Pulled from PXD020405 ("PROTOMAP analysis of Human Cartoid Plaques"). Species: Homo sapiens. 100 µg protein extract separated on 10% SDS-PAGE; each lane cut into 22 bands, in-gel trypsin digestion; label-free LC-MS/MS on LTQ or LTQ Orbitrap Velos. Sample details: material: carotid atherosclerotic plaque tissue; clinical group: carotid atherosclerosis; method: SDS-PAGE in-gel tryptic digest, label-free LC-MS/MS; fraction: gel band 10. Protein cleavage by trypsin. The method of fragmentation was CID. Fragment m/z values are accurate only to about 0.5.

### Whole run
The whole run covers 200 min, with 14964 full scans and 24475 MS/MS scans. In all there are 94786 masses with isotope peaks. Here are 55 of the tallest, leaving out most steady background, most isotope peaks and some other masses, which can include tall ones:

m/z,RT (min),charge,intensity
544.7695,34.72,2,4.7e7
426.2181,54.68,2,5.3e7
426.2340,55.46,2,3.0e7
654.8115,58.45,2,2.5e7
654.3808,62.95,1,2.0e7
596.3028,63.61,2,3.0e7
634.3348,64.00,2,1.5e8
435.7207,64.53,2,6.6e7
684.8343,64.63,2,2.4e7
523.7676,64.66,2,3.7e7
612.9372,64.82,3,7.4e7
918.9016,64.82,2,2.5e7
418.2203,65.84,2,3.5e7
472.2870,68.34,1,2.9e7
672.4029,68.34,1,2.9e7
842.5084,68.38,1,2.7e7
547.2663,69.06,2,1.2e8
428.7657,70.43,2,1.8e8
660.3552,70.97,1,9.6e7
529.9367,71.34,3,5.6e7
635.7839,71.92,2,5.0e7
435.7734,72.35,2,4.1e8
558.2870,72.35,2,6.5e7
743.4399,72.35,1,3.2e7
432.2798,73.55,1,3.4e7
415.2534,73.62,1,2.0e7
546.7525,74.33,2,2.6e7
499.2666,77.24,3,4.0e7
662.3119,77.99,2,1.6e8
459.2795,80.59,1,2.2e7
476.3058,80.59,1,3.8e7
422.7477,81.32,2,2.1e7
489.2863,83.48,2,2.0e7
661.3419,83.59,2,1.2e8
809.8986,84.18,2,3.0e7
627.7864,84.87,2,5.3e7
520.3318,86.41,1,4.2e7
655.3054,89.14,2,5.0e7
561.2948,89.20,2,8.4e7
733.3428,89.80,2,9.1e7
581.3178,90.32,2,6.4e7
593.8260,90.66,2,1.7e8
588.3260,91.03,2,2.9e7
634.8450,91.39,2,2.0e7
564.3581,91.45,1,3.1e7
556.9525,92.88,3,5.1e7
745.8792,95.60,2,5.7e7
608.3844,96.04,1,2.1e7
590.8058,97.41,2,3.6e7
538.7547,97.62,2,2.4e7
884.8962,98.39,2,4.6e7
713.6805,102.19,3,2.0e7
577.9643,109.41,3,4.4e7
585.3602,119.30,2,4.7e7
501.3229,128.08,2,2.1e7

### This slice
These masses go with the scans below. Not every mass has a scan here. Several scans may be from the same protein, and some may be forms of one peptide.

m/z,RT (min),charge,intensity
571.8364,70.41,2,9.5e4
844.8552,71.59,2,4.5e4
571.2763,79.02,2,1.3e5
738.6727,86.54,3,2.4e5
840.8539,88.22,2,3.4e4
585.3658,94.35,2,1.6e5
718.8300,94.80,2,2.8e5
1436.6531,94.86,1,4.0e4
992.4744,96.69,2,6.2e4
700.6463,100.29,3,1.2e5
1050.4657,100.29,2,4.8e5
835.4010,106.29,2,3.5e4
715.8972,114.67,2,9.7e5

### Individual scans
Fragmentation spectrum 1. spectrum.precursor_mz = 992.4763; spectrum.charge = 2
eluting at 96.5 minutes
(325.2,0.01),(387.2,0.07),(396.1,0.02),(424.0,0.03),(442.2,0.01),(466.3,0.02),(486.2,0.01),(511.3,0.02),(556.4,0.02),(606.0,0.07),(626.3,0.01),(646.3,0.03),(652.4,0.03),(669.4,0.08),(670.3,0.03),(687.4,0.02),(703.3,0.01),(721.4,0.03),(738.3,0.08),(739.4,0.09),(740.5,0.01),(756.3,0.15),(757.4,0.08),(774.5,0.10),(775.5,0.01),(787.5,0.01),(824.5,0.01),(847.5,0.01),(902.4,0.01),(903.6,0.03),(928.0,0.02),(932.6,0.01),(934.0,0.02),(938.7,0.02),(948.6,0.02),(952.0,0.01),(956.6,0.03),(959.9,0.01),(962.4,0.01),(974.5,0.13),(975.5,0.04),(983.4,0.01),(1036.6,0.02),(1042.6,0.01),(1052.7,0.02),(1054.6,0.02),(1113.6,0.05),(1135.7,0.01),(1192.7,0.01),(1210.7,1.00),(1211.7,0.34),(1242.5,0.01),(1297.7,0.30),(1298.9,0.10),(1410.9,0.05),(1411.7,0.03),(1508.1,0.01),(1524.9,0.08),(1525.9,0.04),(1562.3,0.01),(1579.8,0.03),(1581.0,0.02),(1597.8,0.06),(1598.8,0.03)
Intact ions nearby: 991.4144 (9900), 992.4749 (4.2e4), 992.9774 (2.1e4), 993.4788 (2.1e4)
Ion assignments:
y3	387.2
y5	646.3
y7	903.6
y9	1113.6
y10	1210.7
y10++	606.0
y11	1297.7
y12	1410.9
y13	1524.9
b7	687.4
b15	1597.8
b6-H2O	556.4
b7-H2O	669.4
b15-H2O	1579.8
y6-H2O or b8-H2O	756.3
y6 or b8	774.5
y10 isotope	1211.7
y11 isotope	1298.9
y12 isotope	1411.7
y13 isotope	1525.9
b15-H2O isotope	1581.0
b15 isotope	1598.8
Candidate: EGSSVNLSPPLEQC(cam)VPDR, near certain
Protein: Prothrombin (F2, P00734)

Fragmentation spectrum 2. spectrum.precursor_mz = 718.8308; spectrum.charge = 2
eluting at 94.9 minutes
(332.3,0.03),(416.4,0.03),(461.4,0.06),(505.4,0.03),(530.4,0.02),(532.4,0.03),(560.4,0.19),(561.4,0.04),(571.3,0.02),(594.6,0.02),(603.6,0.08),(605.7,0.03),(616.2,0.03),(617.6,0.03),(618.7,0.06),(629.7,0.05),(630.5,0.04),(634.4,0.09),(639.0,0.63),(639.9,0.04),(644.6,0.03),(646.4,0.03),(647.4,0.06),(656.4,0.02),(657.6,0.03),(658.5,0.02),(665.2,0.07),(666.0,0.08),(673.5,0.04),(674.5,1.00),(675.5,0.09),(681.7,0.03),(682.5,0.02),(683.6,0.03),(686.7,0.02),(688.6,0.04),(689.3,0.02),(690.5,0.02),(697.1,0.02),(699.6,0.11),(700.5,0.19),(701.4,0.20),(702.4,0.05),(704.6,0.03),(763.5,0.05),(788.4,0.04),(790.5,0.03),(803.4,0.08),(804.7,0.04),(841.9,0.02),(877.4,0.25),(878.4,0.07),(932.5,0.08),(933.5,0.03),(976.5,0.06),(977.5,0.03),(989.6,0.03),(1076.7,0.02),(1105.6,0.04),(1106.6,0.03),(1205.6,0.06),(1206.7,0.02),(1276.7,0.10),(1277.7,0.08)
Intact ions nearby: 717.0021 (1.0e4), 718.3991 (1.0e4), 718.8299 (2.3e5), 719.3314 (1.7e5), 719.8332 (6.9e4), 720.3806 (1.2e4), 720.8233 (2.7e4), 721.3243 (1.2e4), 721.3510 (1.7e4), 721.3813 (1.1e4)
Ion assignments:
y6	505.4
y7	634.4
y8	763.5
y9	877.4
y10	976.5
y11	1105.6
b3	332.3
b4	461.4
b5	560.4
b6	674.5
b7	803.4
b8	932.5
b9	989.6
b10	1076.7
b11	1205.6
b12	1276.7
b6-H2O	656.4
b6-NH3	657.6
a5	532.4
a6	646.4
b5 isotope	561.4
b6 isotope	675.5
y9 isotope	878.4
b8 isotope	933.5
y10 isotope	977.5
y11 isotope	1106.6
b11 isotope	1206.7
b12 isotope	1277.7
Candidate: AFLEVNEEGSEAAA, near certain
Protein: Antithrombin-III (SERPINC1, P01008)

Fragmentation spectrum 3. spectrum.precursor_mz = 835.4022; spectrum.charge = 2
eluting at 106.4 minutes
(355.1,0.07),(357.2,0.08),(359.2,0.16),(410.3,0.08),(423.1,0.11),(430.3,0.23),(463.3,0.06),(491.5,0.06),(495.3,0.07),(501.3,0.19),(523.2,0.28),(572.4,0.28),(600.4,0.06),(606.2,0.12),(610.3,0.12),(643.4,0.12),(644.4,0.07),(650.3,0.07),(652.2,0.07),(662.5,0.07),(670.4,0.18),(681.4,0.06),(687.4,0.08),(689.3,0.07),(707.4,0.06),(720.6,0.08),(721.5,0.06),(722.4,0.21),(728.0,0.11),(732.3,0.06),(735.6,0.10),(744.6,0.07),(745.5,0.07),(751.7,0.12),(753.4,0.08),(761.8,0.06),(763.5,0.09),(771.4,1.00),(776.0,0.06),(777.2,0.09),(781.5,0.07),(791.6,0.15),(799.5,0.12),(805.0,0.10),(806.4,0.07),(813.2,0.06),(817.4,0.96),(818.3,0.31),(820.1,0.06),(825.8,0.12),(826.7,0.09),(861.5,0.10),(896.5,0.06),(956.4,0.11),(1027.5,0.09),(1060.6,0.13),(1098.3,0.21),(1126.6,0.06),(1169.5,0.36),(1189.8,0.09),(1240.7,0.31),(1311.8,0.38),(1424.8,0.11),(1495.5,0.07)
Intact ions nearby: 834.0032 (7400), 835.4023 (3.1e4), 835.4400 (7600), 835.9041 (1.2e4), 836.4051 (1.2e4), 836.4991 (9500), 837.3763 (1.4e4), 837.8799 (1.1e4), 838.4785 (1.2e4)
Ion assignments:
y3	359.2
y4	430.3
y5	501.3
y6	572.4
y7	643.4
y9	861.5
y10++	495.3
y11	1060.6
y12	1189.8
y15++	751.7
b6	610.3
b7	681.4
b9	956.4
b10	1027.5
b12	1169.5
b13	1240.7
b14	1311.8
b15	1424.8
b5-H2O	463.3
y7 isotope	644.4
Candidate: (pyro)-QGPTNEAQM(ox)AAAAALAR, near certain
Protein: UBX domain-containing protein 6 (UBXN6, Q9BZV1)

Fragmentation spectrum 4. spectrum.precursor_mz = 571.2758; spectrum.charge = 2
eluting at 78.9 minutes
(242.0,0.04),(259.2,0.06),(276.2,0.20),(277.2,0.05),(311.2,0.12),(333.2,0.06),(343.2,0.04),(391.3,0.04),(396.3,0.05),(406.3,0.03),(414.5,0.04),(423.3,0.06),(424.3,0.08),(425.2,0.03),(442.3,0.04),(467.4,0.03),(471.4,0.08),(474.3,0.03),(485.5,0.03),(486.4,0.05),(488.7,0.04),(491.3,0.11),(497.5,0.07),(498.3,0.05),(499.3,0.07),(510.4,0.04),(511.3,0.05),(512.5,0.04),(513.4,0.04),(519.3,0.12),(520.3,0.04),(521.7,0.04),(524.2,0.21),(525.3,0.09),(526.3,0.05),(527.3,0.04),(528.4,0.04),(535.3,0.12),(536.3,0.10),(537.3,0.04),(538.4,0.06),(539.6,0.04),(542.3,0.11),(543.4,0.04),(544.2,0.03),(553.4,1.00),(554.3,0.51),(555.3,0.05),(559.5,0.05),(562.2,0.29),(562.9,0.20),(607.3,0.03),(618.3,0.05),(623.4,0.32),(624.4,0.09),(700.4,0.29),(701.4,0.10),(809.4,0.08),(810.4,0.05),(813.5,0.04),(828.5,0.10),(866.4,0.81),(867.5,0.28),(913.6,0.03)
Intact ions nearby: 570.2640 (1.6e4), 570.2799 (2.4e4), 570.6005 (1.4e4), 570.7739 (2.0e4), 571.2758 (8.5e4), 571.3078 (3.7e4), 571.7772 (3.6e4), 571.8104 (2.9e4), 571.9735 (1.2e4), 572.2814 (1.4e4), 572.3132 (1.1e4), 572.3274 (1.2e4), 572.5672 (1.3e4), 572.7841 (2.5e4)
Ion assignments:
y3	423.3
y4	524.2
y5	623.4
y6	809.4
y7	866.4
b3	333.2
b4	519.3
b5	618.3
a4	491.3
y2 or b2	276.2
prec-H2O++	562.2
b4 isotope	520.3
y4 isotope	525.3
y5 isotope	624.4
y6 isotope	810.4
y7 isotope	867.5
Candidate: FQGWVTM(ox)TR, near certain
Protein: Immunoglobulin heavy variable 1-2 (IGHV1-2, P23083)

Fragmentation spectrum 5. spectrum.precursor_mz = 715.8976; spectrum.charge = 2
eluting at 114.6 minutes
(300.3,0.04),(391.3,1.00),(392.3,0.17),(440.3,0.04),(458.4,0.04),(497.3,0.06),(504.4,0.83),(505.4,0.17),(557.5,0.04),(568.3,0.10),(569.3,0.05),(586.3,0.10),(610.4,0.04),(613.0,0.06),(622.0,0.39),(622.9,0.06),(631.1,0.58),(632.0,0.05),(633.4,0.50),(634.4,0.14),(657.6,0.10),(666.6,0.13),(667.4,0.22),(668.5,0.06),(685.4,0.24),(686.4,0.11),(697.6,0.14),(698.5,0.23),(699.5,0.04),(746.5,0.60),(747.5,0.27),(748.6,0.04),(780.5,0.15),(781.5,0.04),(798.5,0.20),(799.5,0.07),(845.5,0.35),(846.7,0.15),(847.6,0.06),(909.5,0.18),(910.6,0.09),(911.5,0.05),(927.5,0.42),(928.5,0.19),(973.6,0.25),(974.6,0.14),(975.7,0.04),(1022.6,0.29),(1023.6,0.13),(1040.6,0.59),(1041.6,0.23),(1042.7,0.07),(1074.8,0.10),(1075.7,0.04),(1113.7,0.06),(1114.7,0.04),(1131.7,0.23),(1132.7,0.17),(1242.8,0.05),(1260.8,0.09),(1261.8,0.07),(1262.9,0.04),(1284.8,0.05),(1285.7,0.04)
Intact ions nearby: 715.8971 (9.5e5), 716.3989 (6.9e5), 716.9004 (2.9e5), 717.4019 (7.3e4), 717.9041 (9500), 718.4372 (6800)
Ion assignments:
y3	391.3
y4	504.4
y5	633.4
y6	746.5
y7	845.5
y8	973.6
y9	1074.8
y10	1131.7
y11	1260.8
y11++	631.1
y12++	666.6
b3	300.3
b5	458.4
b6	586.3
b7	685.4
b8	798.5
b9	927.5
b10	1040.6
b12	1284.8
y10-H2O	1113.7
y11-H2O	1242.8
y11-H2O++	622.0
y12-H2O++	657.6
b5-H2O	440.3
b6-H2O	568.3
b7-H2O	667.4
b8-H2O	780.5
b9-H2O	909.5
b10-H2O	1022.6
y3 isotope	392.3
y4 isotope	505.4
y5 isotope	634.4
b7 isotope	686.4
y6 isotope	747.5
b8 isotope	799.5
y7 isotope	846.7
b9-H2O isotope	910.6
b9 isotope	928.5
y8 isotope	974.6
b10-H2O isotope	1023.6
b10 isotope	1041.6
y9 isotope	1075.7
y10 isotope	1132.7
y11 isotope	1261.8
b12 isotope	1285.7
Candidate: VAEGTQVLELPFK, near certain
Protein: Antithrombin-III (SERPINC1, P01008)

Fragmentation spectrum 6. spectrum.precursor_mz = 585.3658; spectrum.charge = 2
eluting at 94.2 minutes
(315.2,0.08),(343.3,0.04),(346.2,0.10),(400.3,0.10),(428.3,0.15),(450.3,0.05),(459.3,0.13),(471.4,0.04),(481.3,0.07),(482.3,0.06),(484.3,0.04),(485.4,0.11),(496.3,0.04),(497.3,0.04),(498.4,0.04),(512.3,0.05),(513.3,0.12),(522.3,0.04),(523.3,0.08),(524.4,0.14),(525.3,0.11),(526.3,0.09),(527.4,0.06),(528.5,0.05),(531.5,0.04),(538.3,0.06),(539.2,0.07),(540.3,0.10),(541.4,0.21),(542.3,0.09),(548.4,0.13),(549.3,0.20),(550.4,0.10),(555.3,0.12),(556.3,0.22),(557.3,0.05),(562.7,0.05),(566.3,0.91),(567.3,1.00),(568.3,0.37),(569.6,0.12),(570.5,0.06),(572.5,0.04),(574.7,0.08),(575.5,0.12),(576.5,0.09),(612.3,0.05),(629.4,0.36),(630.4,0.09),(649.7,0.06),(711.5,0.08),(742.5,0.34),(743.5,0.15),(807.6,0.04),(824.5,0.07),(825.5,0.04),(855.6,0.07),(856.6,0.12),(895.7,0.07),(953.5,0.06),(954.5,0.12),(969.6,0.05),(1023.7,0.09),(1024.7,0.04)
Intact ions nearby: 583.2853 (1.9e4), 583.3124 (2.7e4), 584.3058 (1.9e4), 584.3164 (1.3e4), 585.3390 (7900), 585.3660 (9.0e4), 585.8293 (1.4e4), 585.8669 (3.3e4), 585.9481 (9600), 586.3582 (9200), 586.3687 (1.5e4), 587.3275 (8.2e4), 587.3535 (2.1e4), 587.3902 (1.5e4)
Ion assignments:
y3	346.2
y4	459.3
y7	742.5
y8	856.6
y9	969.6
y9++	485.4
b4	428.3
b5	527.4
b7	711.5
b8	824.5
b10	1023.7
a4	400.3
y7 isotope	743.5
b8 isotope	825.5
b10 isotope	1024.7
Candidate: LSLNVPSLKAK, very likely
Protein: Leucine-rich repeat transmembrane protein CCDC168 (CCDC168, Q8NDH2)

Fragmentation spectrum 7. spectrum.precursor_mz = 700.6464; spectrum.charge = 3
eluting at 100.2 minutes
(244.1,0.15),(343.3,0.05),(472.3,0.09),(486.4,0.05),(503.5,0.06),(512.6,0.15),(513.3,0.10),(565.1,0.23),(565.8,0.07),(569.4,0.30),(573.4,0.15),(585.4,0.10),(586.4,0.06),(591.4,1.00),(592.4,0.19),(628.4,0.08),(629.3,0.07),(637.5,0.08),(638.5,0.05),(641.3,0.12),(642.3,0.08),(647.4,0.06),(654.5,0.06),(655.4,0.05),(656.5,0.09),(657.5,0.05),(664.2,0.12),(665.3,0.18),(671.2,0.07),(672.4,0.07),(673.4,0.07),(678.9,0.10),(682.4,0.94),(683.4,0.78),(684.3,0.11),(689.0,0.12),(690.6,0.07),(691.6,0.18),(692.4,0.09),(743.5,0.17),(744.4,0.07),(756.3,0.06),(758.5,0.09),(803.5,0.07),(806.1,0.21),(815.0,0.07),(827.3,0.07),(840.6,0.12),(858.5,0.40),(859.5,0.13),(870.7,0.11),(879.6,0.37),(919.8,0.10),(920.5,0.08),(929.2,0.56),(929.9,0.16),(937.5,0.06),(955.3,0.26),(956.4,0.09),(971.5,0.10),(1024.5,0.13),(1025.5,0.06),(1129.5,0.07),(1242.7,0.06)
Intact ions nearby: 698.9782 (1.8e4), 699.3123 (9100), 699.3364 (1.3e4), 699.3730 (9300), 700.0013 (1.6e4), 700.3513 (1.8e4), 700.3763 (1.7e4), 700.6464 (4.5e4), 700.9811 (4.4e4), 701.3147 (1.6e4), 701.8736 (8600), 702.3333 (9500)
Ion assignments:
y2	244.1
y3	343.3
y4	472.3
y5	585.4
y7	743.5
y8	858.5
y9	971.5
y9++	486.4
y10++	573.4
y11++	637.5
b5	641.3
b6	756.3
b7	827.3
b8	955.3
b9	1129.5
b13++	758.5
b14++	815.0
b15++	879.6
b16++	929.2
y11-H2O++	628.4
b8-H2O	937.5
b14-H2O++	806.1
b15-H2O++	870.7
y7 isotope	744.4
y8 isotope	859.5
b8 isotope	956.4
Candidate: C(cam)SYTEDAQC(pam)IDGTIEVPK, very likely
Protein: Beta-2-glycoprotein 1 (APOH, P02749)

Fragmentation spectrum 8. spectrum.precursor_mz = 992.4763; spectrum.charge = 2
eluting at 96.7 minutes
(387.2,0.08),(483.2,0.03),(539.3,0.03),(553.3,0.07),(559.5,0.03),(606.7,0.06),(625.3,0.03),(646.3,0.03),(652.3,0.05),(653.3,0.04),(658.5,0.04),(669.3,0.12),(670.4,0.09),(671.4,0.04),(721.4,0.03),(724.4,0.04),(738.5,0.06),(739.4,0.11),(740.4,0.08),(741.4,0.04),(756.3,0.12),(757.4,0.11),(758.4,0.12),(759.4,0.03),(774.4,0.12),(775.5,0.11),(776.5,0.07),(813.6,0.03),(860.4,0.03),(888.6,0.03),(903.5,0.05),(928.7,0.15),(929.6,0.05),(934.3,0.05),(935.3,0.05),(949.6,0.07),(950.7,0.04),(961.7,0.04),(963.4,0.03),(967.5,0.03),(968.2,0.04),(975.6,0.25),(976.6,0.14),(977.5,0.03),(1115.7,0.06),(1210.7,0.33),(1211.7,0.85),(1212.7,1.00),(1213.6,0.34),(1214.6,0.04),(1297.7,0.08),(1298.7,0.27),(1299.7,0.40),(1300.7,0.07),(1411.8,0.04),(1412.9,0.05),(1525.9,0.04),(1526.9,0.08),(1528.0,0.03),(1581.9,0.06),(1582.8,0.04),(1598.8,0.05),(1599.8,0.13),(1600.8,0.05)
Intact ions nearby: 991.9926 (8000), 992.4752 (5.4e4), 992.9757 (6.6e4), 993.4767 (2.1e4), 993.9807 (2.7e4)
The same precursor as scan 1 and at about the same time. Shared peaks include that scan's y3, y5, y7, y10 and y11.
Ion assignments:
y3	387.2
y5	646.3
y7	903.5
y10	1210.7
y11	1297.7
b7-H2O	669.3
y6-H2O or b8-H2O	756.3
y6 or b8	774.4
Candidate: EGSSVNLSPPLEQC(cam)VPDR, toss-up
Protein: Prothrombin (F2, P00734), if the peptide is right

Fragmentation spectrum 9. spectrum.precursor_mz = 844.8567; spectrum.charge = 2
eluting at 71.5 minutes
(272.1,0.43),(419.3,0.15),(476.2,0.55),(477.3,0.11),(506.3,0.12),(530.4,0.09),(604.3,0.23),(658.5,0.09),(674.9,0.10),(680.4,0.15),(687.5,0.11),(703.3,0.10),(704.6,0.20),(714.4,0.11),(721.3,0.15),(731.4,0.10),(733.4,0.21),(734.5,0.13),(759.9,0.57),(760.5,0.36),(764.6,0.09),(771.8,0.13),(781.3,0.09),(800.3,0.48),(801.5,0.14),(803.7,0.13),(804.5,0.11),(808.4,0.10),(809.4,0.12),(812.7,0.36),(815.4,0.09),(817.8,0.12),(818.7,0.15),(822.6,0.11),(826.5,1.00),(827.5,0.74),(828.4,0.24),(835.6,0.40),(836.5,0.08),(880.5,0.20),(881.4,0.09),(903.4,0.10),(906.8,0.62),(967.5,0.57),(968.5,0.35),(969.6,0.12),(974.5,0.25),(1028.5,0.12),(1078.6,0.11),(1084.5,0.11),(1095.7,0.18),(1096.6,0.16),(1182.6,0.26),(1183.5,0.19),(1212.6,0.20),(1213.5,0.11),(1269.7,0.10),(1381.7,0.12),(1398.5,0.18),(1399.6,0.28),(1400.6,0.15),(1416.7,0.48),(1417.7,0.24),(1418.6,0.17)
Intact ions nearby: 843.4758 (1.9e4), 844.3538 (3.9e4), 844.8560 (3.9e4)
Ion assignments:
y2	272.1
y3	419.3
y4	476.2
y5	604.3
y6	733.4
y7	880.5
y8	967.5
y9	1095.7
y10	1182.6
b4	506.3
b6	721.3
b7	808.4
b9	1084.5
b10	1212.6
b11	1269.7
b12	1416.7
y9-NH3	1078.6
b6-H2O	703.3
b12-H2O	1398.5
b12-NH3	1399.6
prec-H2O++	835.6
y4 isotope	477.3
y7 isotope	881.4
y8 isotope	968.5
y10 isotope	1183.5
b10 isotope	1213.5
b12-NH3 isotope	1400.6
b12 isotope	1417.7
Candidate: FDENSQSM(ox)EQGFPR via the M+1 peak, near certain
Protein: Stromelysin-2 (MMP10, P09238)

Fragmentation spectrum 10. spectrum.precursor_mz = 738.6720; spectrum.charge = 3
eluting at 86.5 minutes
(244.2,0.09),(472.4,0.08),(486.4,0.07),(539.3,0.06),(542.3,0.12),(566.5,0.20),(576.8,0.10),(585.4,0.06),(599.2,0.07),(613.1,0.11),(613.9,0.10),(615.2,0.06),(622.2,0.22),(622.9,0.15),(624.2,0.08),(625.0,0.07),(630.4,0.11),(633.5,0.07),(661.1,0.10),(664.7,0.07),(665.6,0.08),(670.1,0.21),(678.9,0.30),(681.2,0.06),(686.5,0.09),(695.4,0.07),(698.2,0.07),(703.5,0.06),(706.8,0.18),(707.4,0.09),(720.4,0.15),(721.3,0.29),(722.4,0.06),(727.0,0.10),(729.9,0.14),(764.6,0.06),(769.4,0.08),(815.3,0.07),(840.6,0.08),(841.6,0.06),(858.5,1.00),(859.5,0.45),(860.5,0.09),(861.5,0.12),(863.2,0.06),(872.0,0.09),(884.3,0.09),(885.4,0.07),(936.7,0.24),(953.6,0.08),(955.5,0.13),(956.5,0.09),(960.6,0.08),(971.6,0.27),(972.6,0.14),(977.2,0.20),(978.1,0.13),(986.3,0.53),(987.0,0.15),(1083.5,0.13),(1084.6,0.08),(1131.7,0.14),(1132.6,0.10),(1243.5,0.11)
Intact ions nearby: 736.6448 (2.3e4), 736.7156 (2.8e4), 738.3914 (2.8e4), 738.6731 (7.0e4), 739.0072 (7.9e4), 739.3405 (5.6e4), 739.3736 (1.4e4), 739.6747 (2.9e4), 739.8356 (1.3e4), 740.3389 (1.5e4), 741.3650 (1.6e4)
Relative to scan 7, this peptide measures about 114.08 Da heavier. The peaks in common include that scan's y2, y4, y5, y8, y9 and y9++. Shifted by that mass, divided by the ion's charge: that scan's b9 to 1243.5 (b10 here), b13++ to 815.3 (b14++ here), b14++ to 872.0 (b15++ here), b15++ to 936.7 (b16++ here), b16++ to 986.3 (b17++ here).
Ion assignments:
y2	244.2
y4	472.4
y5	585.4
y6	686.5
y8	858.5
y9	971.6
y9++	486.4
y10	1131.7
y10++	566.5
y11++	630.4
b4	539.3
b6	769.4
b7	884.3
b8	955.5
b9	1083.5
b9++	542.3
b10	1243.5
b11++	678.9
b14++	815.3
b15++	872.0
b16++	936.7
b17++	986.3
y8-H2O	840.6
y9-H2O	953.6
b11-H2O++	670.1
b15-H2O++	863.2
b17-H2O++	977.2
b10++ or b5-H2O	622.2
y8 isotope	859.5
b7 isotope	885.4
b8 isotope	956.5
y9 isotope	972.6
b9 isotope	1084.6
y10 isotope	1132.6
Candidate: KC(cam)SYTEDAQC(cam)IDGTIEVPK, near certain
Protein: Beta-2-glycoprotein 1 (APOH, P02749)

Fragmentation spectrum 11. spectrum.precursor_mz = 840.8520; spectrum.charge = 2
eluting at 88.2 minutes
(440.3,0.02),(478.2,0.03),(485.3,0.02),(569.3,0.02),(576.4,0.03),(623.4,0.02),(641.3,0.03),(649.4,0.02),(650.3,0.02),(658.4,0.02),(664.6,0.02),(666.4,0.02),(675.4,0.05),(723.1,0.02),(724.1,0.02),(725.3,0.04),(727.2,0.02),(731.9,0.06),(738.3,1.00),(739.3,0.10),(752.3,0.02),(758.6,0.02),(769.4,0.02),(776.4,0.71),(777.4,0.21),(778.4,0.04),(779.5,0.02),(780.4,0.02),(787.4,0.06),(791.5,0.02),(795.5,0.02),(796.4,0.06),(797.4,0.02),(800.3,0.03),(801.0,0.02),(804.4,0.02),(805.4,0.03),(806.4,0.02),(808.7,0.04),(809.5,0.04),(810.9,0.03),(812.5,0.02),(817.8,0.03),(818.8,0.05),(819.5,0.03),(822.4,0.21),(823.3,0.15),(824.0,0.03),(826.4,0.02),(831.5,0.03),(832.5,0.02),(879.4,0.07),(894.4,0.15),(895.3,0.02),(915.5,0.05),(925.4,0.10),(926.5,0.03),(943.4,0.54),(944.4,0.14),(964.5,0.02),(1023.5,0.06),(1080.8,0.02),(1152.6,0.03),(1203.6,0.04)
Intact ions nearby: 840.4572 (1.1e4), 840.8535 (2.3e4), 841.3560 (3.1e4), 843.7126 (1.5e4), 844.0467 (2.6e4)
Ion assignments:
y3	478.2
y4	641.3
y5	738.3
y7	894.4
y8	1023.5
y9	1152.6
y11++	731.9
y12++	805.4
b6	787.4
b8	943.4
b10	1203.6
y4-H2O	623.4
y6-H2O	819.5
b7-H2O	826.4
b8-H2O	925.4
a8	915.5
y5 isotope	739.3
y7 isotope	895.3
b8-H2O isotope	926.5
b8 isotope	944.4
Candidate: AFYM(ox)EEGVPYC(pam)ER, likely
Protein: PDZ and LIM domain protein 7 (PDLIM7, Q9NR12), if the peptide is right

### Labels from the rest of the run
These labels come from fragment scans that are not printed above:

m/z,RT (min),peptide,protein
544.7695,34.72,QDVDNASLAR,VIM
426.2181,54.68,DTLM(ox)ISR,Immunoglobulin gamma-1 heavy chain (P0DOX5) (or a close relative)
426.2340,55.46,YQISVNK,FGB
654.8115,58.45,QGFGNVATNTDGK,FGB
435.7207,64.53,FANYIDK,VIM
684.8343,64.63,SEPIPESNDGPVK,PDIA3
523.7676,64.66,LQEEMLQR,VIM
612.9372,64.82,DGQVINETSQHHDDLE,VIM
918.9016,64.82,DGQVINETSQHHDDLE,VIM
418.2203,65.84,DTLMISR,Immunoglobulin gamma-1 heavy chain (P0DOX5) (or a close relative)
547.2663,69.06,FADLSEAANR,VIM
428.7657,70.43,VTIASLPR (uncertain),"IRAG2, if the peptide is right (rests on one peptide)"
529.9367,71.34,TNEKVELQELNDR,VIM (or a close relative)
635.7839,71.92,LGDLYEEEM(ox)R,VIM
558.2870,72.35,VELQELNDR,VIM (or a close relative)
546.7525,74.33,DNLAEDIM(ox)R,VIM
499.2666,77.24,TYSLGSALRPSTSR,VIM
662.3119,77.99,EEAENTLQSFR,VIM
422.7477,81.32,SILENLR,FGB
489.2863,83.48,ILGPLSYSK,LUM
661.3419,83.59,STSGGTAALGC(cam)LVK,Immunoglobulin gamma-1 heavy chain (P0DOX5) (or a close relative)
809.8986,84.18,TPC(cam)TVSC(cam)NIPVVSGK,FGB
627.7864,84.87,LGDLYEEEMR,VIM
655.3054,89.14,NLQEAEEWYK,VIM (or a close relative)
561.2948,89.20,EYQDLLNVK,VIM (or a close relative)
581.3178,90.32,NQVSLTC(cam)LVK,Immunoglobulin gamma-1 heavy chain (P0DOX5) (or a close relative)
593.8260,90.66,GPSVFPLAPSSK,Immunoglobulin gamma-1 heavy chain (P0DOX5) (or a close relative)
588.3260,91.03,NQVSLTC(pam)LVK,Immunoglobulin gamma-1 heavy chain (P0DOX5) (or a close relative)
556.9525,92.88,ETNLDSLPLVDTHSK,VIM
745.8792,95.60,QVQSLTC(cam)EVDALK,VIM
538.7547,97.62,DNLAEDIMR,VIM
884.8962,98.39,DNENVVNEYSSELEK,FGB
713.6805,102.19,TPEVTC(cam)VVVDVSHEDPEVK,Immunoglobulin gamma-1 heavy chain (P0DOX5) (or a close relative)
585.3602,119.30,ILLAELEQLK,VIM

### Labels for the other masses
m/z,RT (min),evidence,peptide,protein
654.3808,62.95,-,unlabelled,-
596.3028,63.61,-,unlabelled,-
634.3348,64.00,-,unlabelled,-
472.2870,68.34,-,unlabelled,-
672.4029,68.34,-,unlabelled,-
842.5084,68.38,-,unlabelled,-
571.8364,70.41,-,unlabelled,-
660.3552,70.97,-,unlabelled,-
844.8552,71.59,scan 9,FDENSQSM(ox)EQGFPR via the M+1 peak,MMP10
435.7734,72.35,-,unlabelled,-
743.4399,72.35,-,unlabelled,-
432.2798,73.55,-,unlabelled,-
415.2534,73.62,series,"likely a PEG-type polymer or detergent, in a series 44.026 Da apart in neutral mass",-
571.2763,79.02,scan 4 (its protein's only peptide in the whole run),FQGWVTM(ox)TR,IGHV1-2 (rests on one peptide)
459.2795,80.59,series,"likely a PEG-type polymer or detergent, in a series 44.026 Da apart in neutral mass",-
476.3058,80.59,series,"likely a PEG-type polymer or detergent, in a series 44.026 Da apart in neutral mass",-
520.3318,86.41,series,"likely a PEG-type polymer or detergent, in a series 44.026 Da apart in neutral mass",-
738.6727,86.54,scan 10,KC(cam)SYTEDAQC(cam)IDGTIEVPK,APOH
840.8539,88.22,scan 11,AFYM(ox)EEGVPYC(pam)ER (uncertain),"PDLIM7, if the peptide is right"
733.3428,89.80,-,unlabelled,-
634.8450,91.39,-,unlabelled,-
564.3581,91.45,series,"likely a PEG-type polymer or detergent, in a series 44.026 Da apart in neutral mass",-
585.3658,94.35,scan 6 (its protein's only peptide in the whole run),LSLNVPSLKAK,CCDC168 (rests on one peptide)
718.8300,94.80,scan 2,AFLEVNEEGSEAAA,SERPINC1
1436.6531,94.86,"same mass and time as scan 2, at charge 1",AFLEVNEEGSEAAA,SERPINC1
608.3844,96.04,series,"likely a PEG-type polymer or detergent, in a series 44.026 Da apart in neutral mass",-
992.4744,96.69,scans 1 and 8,EGSSVNLSPPLEQC(cam)VPDR,F2
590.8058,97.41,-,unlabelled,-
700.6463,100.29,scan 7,C(cam)SYTEDAQC(pam)IDGTIEVPK,APOH
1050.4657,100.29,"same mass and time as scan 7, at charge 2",C(cam)SYTEDAQC(pam)IDGTIEVPK,APOH
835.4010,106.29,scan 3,(pyro)-QGPTNEAQM(ox)AAAAALAR,UBXN6
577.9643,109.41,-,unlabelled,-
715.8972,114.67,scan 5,VAEGTQVLELPFK,SERPINC1
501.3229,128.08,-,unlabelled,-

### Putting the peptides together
- Scans 2 and 5: 2 peptides of Antithrombin-III (SERPINC1, P01008). These scans cover residues 295-307 and 403-416 of its 464 residues.
- Scans 7 and 10: 2 peptides of Beta-2-glycoprotein 1 (APOH, P02749). These scans cover residues 306-324 of its 345 residues.